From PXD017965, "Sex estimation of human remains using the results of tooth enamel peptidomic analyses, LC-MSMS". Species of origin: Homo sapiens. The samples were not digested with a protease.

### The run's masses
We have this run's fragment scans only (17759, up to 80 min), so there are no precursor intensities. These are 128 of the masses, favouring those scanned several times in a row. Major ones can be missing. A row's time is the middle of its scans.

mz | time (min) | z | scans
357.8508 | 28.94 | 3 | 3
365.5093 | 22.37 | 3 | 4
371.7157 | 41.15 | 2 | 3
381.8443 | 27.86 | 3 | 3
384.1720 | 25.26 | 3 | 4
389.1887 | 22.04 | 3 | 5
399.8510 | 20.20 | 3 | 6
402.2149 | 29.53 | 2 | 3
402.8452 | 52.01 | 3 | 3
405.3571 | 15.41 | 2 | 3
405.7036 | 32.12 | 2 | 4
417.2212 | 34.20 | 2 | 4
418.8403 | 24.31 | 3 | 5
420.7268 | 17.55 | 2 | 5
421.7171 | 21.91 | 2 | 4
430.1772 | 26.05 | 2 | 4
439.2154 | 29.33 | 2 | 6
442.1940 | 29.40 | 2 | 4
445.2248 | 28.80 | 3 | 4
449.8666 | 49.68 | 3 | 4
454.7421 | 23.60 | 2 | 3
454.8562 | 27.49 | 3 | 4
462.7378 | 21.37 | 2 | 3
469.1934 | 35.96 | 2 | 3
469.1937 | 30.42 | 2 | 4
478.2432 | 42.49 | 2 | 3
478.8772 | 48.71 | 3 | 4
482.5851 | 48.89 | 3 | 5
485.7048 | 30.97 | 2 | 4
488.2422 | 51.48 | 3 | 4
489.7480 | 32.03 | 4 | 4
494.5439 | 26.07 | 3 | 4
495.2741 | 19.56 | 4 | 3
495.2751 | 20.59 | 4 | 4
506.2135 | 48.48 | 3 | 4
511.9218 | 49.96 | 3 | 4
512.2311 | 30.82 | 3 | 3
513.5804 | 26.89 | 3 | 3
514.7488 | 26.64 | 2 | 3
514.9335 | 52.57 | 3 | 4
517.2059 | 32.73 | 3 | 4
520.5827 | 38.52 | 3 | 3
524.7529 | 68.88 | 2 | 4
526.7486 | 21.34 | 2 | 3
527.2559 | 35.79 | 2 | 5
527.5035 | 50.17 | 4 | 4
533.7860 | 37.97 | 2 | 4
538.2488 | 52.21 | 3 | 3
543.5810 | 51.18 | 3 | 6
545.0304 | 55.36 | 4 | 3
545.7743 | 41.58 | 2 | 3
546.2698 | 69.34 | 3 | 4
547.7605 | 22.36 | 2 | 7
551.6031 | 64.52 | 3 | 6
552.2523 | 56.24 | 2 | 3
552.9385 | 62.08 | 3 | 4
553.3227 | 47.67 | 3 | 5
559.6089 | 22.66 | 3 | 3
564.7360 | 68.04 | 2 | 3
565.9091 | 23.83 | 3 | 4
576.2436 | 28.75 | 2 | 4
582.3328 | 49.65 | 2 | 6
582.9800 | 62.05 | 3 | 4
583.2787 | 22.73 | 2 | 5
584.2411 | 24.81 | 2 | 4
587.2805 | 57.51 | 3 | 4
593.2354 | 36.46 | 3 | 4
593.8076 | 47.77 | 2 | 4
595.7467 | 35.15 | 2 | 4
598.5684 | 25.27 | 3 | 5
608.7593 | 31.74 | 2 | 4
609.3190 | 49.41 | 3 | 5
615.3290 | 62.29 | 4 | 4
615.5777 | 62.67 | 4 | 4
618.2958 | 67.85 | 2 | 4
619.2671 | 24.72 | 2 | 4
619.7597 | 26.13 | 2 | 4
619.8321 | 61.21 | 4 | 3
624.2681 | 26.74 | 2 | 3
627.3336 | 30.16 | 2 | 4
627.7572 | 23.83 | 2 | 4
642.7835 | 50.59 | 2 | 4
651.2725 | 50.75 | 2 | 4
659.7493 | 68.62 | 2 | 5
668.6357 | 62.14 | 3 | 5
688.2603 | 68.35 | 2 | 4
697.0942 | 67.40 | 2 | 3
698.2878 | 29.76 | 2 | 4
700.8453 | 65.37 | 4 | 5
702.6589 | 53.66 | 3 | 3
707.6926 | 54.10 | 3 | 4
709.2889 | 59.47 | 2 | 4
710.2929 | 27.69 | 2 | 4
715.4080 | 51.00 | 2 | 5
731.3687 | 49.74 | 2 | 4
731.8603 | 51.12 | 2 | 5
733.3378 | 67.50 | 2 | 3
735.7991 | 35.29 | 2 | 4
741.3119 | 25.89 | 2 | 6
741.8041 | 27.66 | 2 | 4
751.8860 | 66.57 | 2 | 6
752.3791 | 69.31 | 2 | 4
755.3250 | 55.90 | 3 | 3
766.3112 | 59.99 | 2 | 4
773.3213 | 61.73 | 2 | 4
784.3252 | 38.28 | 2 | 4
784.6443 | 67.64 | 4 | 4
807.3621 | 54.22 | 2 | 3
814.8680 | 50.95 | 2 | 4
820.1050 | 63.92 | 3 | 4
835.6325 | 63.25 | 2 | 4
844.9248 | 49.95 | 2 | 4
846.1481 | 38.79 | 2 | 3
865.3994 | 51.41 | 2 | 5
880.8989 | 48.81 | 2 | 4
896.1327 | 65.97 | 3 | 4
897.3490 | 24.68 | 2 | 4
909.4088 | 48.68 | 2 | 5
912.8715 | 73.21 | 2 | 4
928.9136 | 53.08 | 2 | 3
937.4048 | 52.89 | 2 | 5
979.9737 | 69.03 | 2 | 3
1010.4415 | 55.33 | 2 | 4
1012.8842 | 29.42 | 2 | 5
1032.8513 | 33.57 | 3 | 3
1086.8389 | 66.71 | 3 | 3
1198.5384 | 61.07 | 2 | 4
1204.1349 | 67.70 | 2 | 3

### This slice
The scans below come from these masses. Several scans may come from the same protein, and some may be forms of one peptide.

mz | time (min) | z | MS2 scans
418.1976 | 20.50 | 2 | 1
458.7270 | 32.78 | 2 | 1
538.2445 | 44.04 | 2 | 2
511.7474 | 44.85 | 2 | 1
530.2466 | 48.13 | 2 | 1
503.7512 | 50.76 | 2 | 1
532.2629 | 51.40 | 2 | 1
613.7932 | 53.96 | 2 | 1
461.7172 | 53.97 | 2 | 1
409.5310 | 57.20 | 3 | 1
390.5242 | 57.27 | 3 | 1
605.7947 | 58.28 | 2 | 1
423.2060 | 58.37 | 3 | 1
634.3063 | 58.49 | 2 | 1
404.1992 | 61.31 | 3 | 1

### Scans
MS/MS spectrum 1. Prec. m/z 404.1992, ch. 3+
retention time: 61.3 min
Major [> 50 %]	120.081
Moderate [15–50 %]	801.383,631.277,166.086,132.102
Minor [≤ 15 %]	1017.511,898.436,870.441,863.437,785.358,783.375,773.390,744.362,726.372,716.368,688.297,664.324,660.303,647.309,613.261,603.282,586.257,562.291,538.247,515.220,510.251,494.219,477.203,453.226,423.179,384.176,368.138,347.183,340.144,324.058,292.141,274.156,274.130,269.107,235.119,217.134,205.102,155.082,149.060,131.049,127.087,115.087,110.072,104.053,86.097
Ranked matches:
- GPHMAHLGPFF (99%)
Annotated peaks: y1 at 166.086, b2 at 155.082, b3 at 292.141, b4 at 423.179, b5 at 494.219, b6 at 631.277, b7 at 744.362, b8 at 801.383, b9 at 898.436, b3-H2O at 274.130, b6-H2O at 613.261, b8-H2O at 783.375, a2 at 127.087, a6 at 603.282, a7 at 716.368, a8 at 773.390, a9 at 870.441, internal PH at 235.119, internal HM at 269.107, internal HMA at 340.144, internal MAHL at 453.226, internal HMAH at 477.203, immonium L/I at 86.097, immonium M at 104.053, immonium H at 110.072, immonium F at 120.081

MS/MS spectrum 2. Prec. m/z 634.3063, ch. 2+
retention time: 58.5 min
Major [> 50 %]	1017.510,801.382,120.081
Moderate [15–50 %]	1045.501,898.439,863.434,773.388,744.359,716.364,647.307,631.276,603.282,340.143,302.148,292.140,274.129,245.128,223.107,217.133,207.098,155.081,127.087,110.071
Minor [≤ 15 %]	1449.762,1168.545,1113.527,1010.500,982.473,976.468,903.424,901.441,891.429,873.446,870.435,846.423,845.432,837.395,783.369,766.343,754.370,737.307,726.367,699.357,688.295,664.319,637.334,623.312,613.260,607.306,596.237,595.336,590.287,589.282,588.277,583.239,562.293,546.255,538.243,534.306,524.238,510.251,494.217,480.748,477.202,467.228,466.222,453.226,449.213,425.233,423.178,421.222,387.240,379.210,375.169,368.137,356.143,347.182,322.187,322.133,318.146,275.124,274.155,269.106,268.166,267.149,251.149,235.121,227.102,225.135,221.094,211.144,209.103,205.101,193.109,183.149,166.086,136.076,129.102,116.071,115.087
Against scan 1, this peptide measures about 57.02 Da heavier. The peaks in common include scan 1's b2, b3, b4, b5, b6, b7, b8 and b9. Moved by the same mass: scan 1's y1 to 223.107 (y2 here).
Ranked matches:
- GPHMAHLGPFFG (99%)
Annotated peaks: y2 at 223.107, y4 at 467.228, y6 at 637.334, y8 at 845.432, y9 at 976.468, y10 at 1113.527, b2 at 155.081, b3 at 292.140, b4 at 423.178, b5 at 494.217, b6 at 631.276, b7 at 744.359, b8 at 801.382, b9 at 898.439, b10 at 1045.501, b3-H2O at 274.129, b6-H2O at 613.260, b8-H2O at 783.369, a2 at 127.087, a5 at 466.222, a6 at 603.282, a7 at 716.364, a8 at 773.388, a9 at 870.435, a10 at 1017.510, internal AH at 209.103, internal PF-CO at 217.133, internal PH at 235.121, internal PF at 245.128, internal HL at 251.149, internal LGP at 268.166, internal HM at 269.106, internal GPF at 302.148, internal AHL at 322.187, internal HMA at 340.143, internal AHLG at 379.210, internal MAHL at 453.226, internal HMAH at 477.202, immonium H at 110.071, immonium F at 120.081

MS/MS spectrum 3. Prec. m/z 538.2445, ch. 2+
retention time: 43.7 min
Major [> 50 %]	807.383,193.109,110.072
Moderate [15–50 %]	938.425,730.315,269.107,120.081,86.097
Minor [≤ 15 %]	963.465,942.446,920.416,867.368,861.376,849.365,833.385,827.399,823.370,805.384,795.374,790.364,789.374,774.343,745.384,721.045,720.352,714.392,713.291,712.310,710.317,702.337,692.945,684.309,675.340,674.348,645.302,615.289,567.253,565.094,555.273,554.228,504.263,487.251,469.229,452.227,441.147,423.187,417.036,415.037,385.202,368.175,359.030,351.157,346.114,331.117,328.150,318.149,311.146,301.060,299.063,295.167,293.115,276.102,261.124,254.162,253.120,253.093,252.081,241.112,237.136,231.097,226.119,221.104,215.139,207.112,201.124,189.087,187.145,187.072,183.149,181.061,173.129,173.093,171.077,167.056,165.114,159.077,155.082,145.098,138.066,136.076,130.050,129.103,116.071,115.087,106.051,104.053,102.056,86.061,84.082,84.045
Ranked matches:
- HMPRM[Oxidation]PGFS (90%)
- HMPRMP[Oxidation]GFS (5%)
The doubt is over which residue is modified.
Annotated peaks for the leading candidate: y1 at 106.051, y2 at 253.120, y5 at 554.228, y7 at 807.383, y8 at 938.425, b2 at 269.107, b7 at 823.370, y7-H2O at 789.374, y7-NH3 at 790.364, y8-H2O at 920.416, a2 at 241.112, a7 at 795.374, internal PG at 155.082, internal PR at 254.162, internal MPR at 385.202, internal PRM[Oxidation]PG at 555.273, internal PRM[Oxidation]PGF at 702.337, immonium M at 104.053, immonium H at 110.072, immonium F at 120.081

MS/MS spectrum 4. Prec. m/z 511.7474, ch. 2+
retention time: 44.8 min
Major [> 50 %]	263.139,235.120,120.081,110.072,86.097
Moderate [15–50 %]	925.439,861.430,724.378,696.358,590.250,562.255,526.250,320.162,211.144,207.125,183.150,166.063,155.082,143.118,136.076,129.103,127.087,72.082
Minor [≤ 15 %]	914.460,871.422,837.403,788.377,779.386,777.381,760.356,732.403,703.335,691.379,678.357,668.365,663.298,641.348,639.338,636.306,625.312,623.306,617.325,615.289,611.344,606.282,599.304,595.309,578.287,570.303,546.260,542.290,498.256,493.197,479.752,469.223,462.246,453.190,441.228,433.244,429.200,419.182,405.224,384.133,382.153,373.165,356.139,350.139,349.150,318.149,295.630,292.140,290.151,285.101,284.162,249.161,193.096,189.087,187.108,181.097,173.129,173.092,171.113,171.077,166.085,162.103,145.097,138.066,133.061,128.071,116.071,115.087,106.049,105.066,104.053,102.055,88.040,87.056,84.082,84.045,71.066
Ranked matches:
- PHM[Oxidation]AHLGPF (99%)
Annotated peaks: y1 at 166.085, y2 at 263.139, y3 at 320.162, y4 at 433.244, y5 at 570.303, y6 at 641.348, y7 at 788.377, y8 at 925.439, b2 at 235.120, b3 at 382.153, b4 at 453.190, b5 at 590.250, b5++ at 295.630, b6 at 703.335, b7 at 760.356, b8++ at 429.200, y7-CH4SO at 724.378, b5-CH4SO at 526.250, b6-CH4SO at 639.338, b7-CH4SO at 696.358, a2 at 207.125, a5 at 562.255, parent-CH4SO++ at 479.752, internal GP-CO at 127.087, internal LG-CO at 143.118, internal GP at 155.082, internal LG at 171.113, internal HM[Oxidation] at 285.101, internal HM[Oxidation]A at 356.139, internal HLGP at 405.224, internal M[Oxidation]AHL at 469.223, internal HM[Oxidation]AH at 493.197, immonium L/I at 86.097, immonium M at 104.053, immonium H at 110.072, immonium F at 120.081

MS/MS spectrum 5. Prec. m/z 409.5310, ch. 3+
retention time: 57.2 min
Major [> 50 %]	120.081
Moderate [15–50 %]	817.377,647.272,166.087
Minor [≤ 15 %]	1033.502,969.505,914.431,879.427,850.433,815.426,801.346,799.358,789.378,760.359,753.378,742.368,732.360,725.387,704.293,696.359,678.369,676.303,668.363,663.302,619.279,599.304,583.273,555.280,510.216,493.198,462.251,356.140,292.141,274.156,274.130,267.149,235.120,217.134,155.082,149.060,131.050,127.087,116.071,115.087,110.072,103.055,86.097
Compared with scan 1, the neutral mass is about 16.00 Da heavier. The peaks in common include that scan's b2, b3 and y1. Shifted by that mass: that scan's b5 to 510.216, b6 to 647.272, b7 to 760.359, b8 to 817.377, b9 to 914.431.
Ranked matches:
- GPHM[Oxidation]AHLGPFF (99%)
Annotated peaks: y1 at 166.087, b2 at 155.082, b3 at 292.141, b5 at 510.216, b6 at 647.272, b7 at 760.359, b8 at 817.377, b9 at 914.431, b3-H2O at 274.130, b6-CH4SO at 583.273, b7-CH4SO at 696.359, b8-CH4SO at 753.378, b9-CH4SO at 850.433, a2 at 127.087, a6 at 619.279, a7 at 732.360, a8 at 789.378, internal PH at 235.120, internal HM[Oxidation]A at 356.140, internal HM[Oxidation]AH at 493.198, immonium L/I at 86.097, immonium H at 110.072, immonium F at 120.081

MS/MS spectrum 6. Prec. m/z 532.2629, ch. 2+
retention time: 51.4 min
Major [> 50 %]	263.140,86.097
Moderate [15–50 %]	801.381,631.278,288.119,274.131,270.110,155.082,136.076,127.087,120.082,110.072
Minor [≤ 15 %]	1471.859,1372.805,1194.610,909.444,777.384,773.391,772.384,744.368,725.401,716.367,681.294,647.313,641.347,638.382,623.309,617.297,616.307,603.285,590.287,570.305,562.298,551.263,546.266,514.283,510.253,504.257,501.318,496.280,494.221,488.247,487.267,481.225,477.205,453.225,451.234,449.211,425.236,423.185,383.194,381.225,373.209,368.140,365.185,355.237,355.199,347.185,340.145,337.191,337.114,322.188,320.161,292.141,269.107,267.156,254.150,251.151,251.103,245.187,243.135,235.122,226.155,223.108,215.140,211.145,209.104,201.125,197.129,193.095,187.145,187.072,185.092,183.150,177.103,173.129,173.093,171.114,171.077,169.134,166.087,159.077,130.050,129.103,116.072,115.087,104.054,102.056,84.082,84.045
Compared with scan 1, the neutral mass is about 147.06 Da lighter. Recurring here: that scan's b2, b3, b4, b5, b6, b7, b8 and y1.
Ranked matches:
- GPHMAHLGPF (99%)
Annotated peaks: y1 at 166.087, y2 at 263.140, y3 at 320.161, y5 at 570.305, y6 at 641.347, y7 at 772.384, y8 at 909.444, b2 at 155.082, b3 at 292.141, b4 at 423.185, b5 at 494.221, b6 at 631.278, b7 at 744.368, b8 at 801.381, b3-H2O at 274.131, a2 at 127.087, a6 at 603.285, a7 at 716.367, a8 at 773.391, internal LG at 171.114, internal AH at 209.104, internal PH at 235.122, internal HL at 251.151, internal HM at 269.107, internal AHL at 322.188, internal HMA at 340.145, internal HMAH at 477.205, immonium L/I at 86.097, immonium M at 104.054, immonium H at 110.072, immonium F at 120.082

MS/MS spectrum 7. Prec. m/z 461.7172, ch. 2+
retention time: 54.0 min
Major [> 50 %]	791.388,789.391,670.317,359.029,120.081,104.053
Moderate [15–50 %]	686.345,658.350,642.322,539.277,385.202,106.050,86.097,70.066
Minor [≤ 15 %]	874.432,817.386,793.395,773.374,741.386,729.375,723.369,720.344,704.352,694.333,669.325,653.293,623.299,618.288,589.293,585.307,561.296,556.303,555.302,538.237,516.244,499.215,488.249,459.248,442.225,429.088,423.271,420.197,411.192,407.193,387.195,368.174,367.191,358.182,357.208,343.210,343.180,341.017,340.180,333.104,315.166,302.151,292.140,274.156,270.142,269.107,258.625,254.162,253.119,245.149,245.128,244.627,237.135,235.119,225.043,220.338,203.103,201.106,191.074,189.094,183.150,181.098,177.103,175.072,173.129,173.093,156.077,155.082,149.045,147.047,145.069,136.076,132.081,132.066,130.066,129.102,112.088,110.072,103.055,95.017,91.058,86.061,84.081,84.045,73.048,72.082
Relative to scan 3, the neutral mass is about 153.05 Da lighter. Shared peaks include that scan's y1 and y2. Moved by the same mass: that scan's b7 to 670.317 (b6 here).
Ranked matches:
- MPRMPGFS (99%)
Annotated peaks: y1 at 106.050, y2 at 253.119, y4 at 407.193, y5 at 538.237, y6 at 694.333, y7 at 791.388, b3 at 385.202, b4 at 516.244, b4++ at 258.625, b6 at 670.317, b7 at 817.386, y7-H2O at 773.374, y7-H2O++ at 387.195, b3-H2O at 367.191, b3-NH3 at 368.174, b4-NH3 at 499.215, b6-NH3 at 653.293, a2 at 201.106, a3 at 357.208, a4 at 488.249, a6 at 642.322, a7 at 789.391, internal PG at 155.082, internal PR at 254.162, internal PGF at 302.151, internal RMPG at 442.225, internal PRMPG at 539.277, internal PRMPGF at 686.345, immonium P at 70.066, immonium M at 104.053, immonium R-NH3 at 112.088, immonium F at 120.081

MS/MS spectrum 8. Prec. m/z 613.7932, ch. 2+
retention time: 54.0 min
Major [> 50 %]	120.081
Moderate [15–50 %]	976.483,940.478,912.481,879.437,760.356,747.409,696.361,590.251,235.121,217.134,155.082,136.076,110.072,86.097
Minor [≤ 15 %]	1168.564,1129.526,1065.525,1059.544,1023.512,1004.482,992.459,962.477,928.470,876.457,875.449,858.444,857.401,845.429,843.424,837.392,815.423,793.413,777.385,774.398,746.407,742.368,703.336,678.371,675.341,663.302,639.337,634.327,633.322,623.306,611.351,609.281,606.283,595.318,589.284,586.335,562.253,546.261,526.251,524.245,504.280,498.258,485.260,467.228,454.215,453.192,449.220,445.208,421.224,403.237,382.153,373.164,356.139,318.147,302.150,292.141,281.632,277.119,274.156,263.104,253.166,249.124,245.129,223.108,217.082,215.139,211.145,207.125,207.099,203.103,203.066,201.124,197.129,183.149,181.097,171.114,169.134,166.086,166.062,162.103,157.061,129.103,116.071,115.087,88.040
Relative to scan 4, this peptide measures about 204.09 Da heavier. The peaks in common include that scan's b2, b3, b4, b5, b6 and b7. Shifted by that mass: that scan's y2 to 467.228 (y4 here), y3 to 524.245 (y5 here), y5 to 774.398 (y7 here), y6 to 845.429 (y8 here), y7 to 992.459 (y9 here).
Ranked matches:
- PHM[Oxidation]AHLGPFFG (99%)
Annotated peaks: y2 at 223.108, y4 at 467.228, y5 at 524.245, y7 at 774.398, y8 at 845.429, y9 at 992.459, y10 at 1129.526, b2 at 235.121, b3 at 382.153, b4 at 453.192, b5 at 590.251, b6 at 703.336, b7 at 760.356, b8 at 857.401, b9 at 1004.482, y4-H2O at 449.220, y9-CH4SO at 928.470, y10-CH4SO at 1065.525, b5-CH4SO at 526.251, b6-CH4SO at 639.337, b7-CH4SO at 696.361, b8-CH4SO at 793.413, b9-CH4SO at 940.478, a2 at 207.125, a5 at 562.253, a6 at 675.341, a9 at 976.483, internal GPF at 302.150, internal HM[Oxidation]A at 356.139, immonium L/I at 86.097, immonium H at 110.072, immonium F at 120.081

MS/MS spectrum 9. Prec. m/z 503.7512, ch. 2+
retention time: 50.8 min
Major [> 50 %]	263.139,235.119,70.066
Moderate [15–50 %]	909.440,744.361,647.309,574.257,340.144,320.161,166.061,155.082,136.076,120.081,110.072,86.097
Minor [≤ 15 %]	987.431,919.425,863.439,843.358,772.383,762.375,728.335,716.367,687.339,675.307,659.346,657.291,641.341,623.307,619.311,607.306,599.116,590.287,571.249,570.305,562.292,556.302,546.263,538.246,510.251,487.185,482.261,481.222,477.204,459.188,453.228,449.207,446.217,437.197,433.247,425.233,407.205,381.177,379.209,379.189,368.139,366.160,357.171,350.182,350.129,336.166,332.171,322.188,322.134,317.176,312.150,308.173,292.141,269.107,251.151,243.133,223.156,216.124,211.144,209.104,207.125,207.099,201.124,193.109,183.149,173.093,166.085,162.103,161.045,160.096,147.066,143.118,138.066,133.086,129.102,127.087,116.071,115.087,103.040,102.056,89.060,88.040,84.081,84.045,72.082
Against scan 4, this peptide measures about 15.99 Da lighter. Shared peaks include scan 4's b2, y1, y2, y3, y4, y5 and y6. Moved by the same mass: scan 4's b3 to 366.160, b4 to 437.197, b5 to 574.257, b6 to 687.339, b7 to 744.361.
Ranked matches:
- PHMAHLGPF (99%)
Annotated peaks: y1 at 166.085, y2 at 263.139, y3 at 320.161, y4 at 433.247, y5 at 570.305, y6 at 641.341, y7 at 772.383, y8 at 909.440, b2 at 235.119, b3 at 366.160, b4 at 437.197, b5 at 574.257, b6 at 687.339, b7 at 744.361, a2 at 207.125, a5 at 546.263, a6 at 659.346, a7 at 716.367, internal GP-CO at 127.087, internal GP at 155.082, internal AH at 209.104, internal HL-CO at 223.156, internal HL at 251.151, internal HM at 269.107, internal HLG at 308.173, internal AHL at 322.188, internal HMA at 340.144, internal AHLG at 379.209, internal MAHL at 453.228, internal HMAH at 477.204, immonium P at 70.066, immonium L/I at 86.097, immonium H at 110.072, immonium F at 120.081

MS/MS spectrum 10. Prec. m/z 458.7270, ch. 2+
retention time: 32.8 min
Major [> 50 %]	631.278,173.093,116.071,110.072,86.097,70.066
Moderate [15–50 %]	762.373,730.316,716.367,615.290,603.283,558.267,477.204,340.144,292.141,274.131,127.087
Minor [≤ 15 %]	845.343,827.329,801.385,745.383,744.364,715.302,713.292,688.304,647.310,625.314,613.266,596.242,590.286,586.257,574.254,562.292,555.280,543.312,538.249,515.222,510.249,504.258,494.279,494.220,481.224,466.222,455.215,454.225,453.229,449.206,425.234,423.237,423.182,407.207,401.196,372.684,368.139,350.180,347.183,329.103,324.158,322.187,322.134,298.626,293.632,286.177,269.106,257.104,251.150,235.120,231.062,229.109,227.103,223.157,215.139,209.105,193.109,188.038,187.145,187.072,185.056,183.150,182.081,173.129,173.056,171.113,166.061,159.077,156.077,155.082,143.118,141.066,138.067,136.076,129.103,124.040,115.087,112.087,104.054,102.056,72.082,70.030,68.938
Against scan 6, this peptide measures about 147.07 Da lighter. Recurring here: scan 6's b2, b3, b4, b5, b6, b7 and b8. Shifted by that mass: scan 6's y2 to 116.071 (y1 here), y3 to 173.093 (y2 here), y5 to 423.237 (y4 here), y6 to 494.279 (y5 here), y7 to 625.314 (y6 here).
Ranked matches:
- GPHMAHLGP (99%)
Annotated peaks: y1 at 116.071, y2 at 173.093, y3 at 286.177, y4 at 423.237, y5 at 494.279, y6 at 625.314, y7 at 762.373, b2 at 155.082, b3 at 292.141, b4 at 423.182, b5 at 494.220, b6 at 631.278, b7 at 744.364, b7++ at 372.684, b8 at 801.385, b8++ at 401.196, b3-H2O at 274.131, b6-H2O at 613.266, a2 at 127.087, a5 at 466.222, a6 at 603.283, a7 at 716.367, internal LG-CO at 143.118, internal LG at 171.113, internal AH at 209.105, internal HL-CO at 223.157, internal PH at 235.120, internal HL at 251.150, internal HM at 269.106, internal AHL at 322.187, internal HMA at 340.144, internal MAHL at 453.229, internal HMAH at 477.204, internal PHMAH at 574.254, immonium P at 70.066, immonium L/I at 86.097, immonium M at 104.054, immonium H at 110.072

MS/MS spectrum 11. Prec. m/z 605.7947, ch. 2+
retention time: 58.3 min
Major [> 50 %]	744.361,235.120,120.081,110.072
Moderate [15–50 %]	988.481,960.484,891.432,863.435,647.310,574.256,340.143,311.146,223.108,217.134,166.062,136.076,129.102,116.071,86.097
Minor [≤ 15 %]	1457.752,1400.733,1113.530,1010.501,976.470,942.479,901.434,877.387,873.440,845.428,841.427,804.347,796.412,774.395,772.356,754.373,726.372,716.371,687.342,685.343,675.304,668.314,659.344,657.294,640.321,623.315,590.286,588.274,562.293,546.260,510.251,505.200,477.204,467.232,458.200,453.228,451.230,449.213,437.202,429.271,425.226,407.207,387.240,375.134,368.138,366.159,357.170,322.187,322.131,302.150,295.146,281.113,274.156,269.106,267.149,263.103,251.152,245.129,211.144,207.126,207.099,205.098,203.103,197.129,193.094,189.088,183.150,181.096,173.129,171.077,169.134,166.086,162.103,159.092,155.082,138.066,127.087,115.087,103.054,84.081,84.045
Against scan 8, the neutral mass is about 16.00 Da lighter. Recurring here: that scan's b2, y2, y4, y7 and y8. Shifted by that mass: scan 8's b3 to 366.159, b4 to 437.202, b5 to 574.256, b6 to 687.342, b7 to 744.361.
Ranked matches:
- PHMAHLGPFFG (99%)
Annotated peaks: y2 at 223.108, y4 at 467.232, y7 at 774.395, y8 at 845.428, y9 at 976.470, y10 at 1113.530, b2 at 235.120, b3 at 366.159, b4 at 437.202, b5 at 574.256, b6 at 687.342, b7 at 744.361, b9 at 988.481, y2-H2O at 205.098, a2 at 207.126, a5 at 546.260, a6 at 659.344, a7 at 716.371, a9 at 960.484, internal GP-CO at 127.087, internal GP at 155.082, internal PF-CO at 217.134, internal PF at 245.129, internal HL at 251.152, internal FF-CO at 267.149, internal HM at 269.106, internal FF at 295.146, internal GPF at 302.150, internal AHL at 322.187, internal HMA at 340.143, internal MAHL at 453.228, internal HMAH at 477.204, immonium L/I at 86.097, immonium H at 110.072, immonium F at 120.081

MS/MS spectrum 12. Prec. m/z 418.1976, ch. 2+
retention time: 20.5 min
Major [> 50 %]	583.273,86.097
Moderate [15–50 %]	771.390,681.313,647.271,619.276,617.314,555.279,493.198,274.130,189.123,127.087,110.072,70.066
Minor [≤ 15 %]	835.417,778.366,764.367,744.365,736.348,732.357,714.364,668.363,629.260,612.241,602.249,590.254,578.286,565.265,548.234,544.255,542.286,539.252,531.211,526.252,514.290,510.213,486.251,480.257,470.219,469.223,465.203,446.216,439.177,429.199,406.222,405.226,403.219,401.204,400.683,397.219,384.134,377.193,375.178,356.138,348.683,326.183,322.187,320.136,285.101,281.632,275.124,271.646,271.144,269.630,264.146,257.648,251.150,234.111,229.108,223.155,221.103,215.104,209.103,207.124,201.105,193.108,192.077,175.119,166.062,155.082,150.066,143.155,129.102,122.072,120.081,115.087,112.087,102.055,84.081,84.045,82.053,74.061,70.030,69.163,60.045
Against scan 5, the neutral mass is about 391.19 Da lighter. Recurring here: scan 5's b2, b5 and b6.
Ranked matches:
- GPHM[Oxidation]AHLG (99%)
Annotated peaks: y2 at 189.123, y3 at 326.183, y4 at 397.219, y5 at 544.255, y6 at 681.313, y7 at 778.366, b2 at 155.082, b4 at 439.177, b5 at 510.213, b6 at 647.271, y5-CH4SO at 480.257, y6-CH4SO at 617.314, y7-CH4SO at 714.364, b3-H2O at 274.130, b4-CH4SO at 375.178, b5-CH4SO at 446.216, b6-CH4SO at 583.273, b6-H2O at 629.260, a2 at 127.087, a3 at 264.146, a6 at 619.276, internal AH at 209.103, internal HL-CO at 223.155, internal HL at 251.150, internal HM[Oxidation] at 285.101, internal AHL at 322.187, internal HM[Oxidation]A at 356.138, internal M[Oxidation]AHL at 469.223, internal HM[Oxidation]AH at 493.198, internal PHM[Oxidation]AH at 590.254, immonium P at 70.066, immonium L/I at 86.097, immonium H at 110.072

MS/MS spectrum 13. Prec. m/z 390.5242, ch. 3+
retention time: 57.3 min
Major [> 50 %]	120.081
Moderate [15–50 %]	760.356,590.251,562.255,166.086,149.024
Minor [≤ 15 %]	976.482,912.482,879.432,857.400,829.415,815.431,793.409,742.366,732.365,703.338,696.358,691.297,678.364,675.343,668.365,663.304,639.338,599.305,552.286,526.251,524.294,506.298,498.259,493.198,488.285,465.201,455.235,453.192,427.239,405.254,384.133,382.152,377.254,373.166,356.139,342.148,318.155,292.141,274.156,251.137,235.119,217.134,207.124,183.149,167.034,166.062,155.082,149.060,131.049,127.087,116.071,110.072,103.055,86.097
Compared with scan 5, this peptide measures about 57.02 Da lighter. Recurring here: that scan's y1. Moved by the same mass: that scan's b3 to 235.119 (b2 here), b5 to 453.192 (b4 here), b6 to 590.251 (b5 here), b7 to 703.338 (b6 here), b8 to 760.356 (b7 here).
Ranked matches:
- PHM[Oxidation]AHLGPFF (99%)
Annotated peaks: y1 at 166.086, b2 at 235.119, b3 at 382.152, b4 at 453.192, b5 at 590.251, b6 at 703.338, b7 at 760.356, b3-CH4SO at 318.155, b5-CH4SO at 526.251, b6-CH4SO at 639.338, b7-CH4SO at 696.358, b8-CH4SO at 793.409, a2 at 207.124, a5 at 562.255, a6 at 675.343, a7 at 732.365, internal GP-CO at 127.087, internal GP at 155.082, internal HM[Oxidation]A at 356.139, internal HM[Oxidation]AH at 493.198, immonium L/I at 86.097, immonium H at 110.072, immonium F at 120.081

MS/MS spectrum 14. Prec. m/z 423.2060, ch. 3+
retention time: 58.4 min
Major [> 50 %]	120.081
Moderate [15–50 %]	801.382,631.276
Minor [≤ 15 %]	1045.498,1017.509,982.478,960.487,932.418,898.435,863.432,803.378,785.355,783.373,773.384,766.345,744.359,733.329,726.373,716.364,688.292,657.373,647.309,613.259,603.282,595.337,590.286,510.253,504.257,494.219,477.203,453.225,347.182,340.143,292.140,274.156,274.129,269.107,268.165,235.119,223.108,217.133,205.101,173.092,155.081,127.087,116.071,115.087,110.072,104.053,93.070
The same neutral mass as scan 2, in a different charge state and at about the same time. The peaks in common include scan 2's b3, b5, b6, b7, b8, b9, b10 and y2.
Ranked matches:
- GPHMAHLGPFFG (99%)
Annotated peaks: y2 at 223.108, b2 at 155.081, b3 at 292.140, b5 at 494.219, b6 at 631.276, b7 at 744.359, b8 at 801.382, b9 at 898.435, b10 at 1045.498, b3-H2O at 274.129, b8-H2O at 783.373, a2 at 127.087, a6 at 603.282, a7 at 716.364, a8 at 773.384, a10 at 1017.509, internal PH at 235.119, internal LGP at 268.165, internal HM at 269.107, internal HMA at 340.143, internal MAHL at 453.225, internal HMAH at 477.203, immonium M at 104.053, immonium H at 110.072, immonium F at 120.081

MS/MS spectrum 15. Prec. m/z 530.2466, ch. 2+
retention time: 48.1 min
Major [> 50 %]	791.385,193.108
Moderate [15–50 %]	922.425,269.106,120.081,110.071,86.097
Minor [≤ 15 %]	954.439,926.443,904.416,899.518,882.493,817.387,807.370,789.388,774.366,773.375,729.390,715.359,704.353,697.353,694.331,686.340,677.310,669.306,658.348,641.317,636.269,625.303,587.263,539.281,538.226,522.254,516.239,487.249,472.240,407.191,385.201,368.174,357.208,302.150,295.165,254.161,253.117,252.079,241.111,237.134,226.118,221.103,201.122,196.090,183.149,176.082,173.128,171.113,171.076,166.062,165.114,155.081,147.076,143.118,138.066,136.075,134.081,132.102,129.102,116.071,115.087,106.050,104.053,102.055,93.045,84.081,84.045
Compared with scan 3, this peptide measures about 16.00 Da lighter. The peaks in common include that scan's b2, y1 and y2. Shifted by that mass: that scan's b7 to 807.370, y5 to 538.226, y7 to 791.385, y8 to 922.425.
Ranked matches:
- HMPRMPGFS (99%)
Annotated peaks: y1 at 106.050, y2 at 253.117, y4 at 407.191, y5 at 538.226, y6 at 694.331, y7 at 791.385, y8 at 922.425, b2 at 269.106, b4 at 522.254, b7 at 807.370, b8 at 954.439, y6-NH3 at 677.310, y7-H2O at 773.375, y7-NH3 at 774.366, y8-H2O at 904.416, b5-NH3 at 636.269, a2 at 241.111, a8 at 926.443, internal PG at 155.081, internal PR at 254.161, internal PGF at 302.150, internal MPR at 385.201, internal MPRM at 516.239, internal PRMPGF at 686.340, immonium M at 104.053, immonium H at 110.071, immonium F at 120.081

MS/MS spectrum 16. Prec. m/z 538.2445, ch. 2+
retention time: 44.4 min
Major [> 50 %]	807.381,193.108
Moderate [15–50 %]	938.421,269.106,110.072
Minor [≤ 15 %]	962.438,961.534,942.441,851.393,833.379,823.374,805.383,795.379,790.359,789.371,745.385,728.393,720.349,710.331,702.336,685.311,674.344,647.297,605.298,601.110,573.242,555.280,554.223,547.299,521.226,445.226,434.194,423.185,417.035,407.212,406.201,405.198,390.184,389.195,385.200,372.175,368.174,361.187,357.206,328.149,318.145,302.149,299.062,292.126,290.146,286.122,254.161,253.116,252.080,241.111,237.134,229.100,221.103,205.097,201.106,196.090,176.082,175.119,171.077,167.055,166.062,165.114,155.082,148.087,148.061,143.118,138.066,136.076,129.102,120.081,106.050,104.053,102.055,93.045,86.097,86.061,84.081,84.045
The same precursor as scan 3. Recurring here: that scan's b2, b7, y1, y2, y5, y7 and y8.
Ranked matches:
- HMPRM[Oxidation]PGFS (90%)
- HMPRMP[Oxidation]GFS (5%)
The doubt is over which residue is modified.
Annotated peaks for the leading candidate: y1 at 106.050, y2 at 253.116, y5 at 554.223, y6 at 710.331, y7 at 807.381, y8 at 938.421, b2 at 269.106, b7 at 823.374, y3-H2O at 292.126, y7-H2O at 789.371, y7-NH3 at 790.359, b5-CH4SO at 605.298, a2 at 241.111, a7 at 795.379, internal PG at 155.082, internal MP-CO at 201.106, internal GF at 205.097, internal MP at 229.100, internal PR at 254.161, internal PGF at 302.149, internal MPR at 385.200, internal PRM[Oxidation]PGF at 702.336, immonium M at 104.053, immonium H at 110.072, immonium F at 120.081

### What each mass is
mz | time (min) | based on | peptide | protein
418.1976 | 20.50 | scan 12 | GPHM[Oxidation]AHLG | ENAM
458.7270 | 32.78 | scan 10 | GPHMAHLGP | ENAM
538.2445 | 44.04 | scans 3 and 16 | HMPRM[Oxidation]PGFS (site uncertain) | ENAM
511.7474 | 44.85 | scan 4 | PHM[Oxidation]AHLGPF | ENAM
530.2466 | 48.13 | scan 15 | HMPRMPGFS | ENAM
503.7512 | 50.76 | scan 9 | PHMAHLGPF | ENAM
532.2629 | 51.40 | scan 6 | GPHMAHLGPF | ENAM
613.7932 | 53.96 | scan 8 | PHM[Oxidation]AHLGPFFG | ENAM
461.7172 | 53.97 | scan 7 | MPRMPGFS | ENAM
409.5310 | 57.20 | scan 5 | GPHM[Oxidation]AHLGPFF | ENAM
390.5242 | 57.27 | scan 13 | PHM[Oxidation]AHLGPFF | ENAM
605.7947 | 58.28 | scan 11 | PHMAHLGPFFG | ENAM
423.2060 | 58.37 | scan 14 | GPHMAHLGPFFG | ENAM
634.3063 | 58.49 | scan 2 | GPHMAHLGPFFG | ENAM
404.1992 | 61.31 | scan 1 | GPHMAHLGPFF | ENAM

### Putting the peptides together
- Scans 1, 2, 3, 4, 5, 6, 7, 8, 9, 10, 11, 12, 13, 14, 15 and 16: 10 peptides of Enamelin (ENAM, Q9NRM1). These scans cover residues 43-51 and 68-79 of its 1142 residues.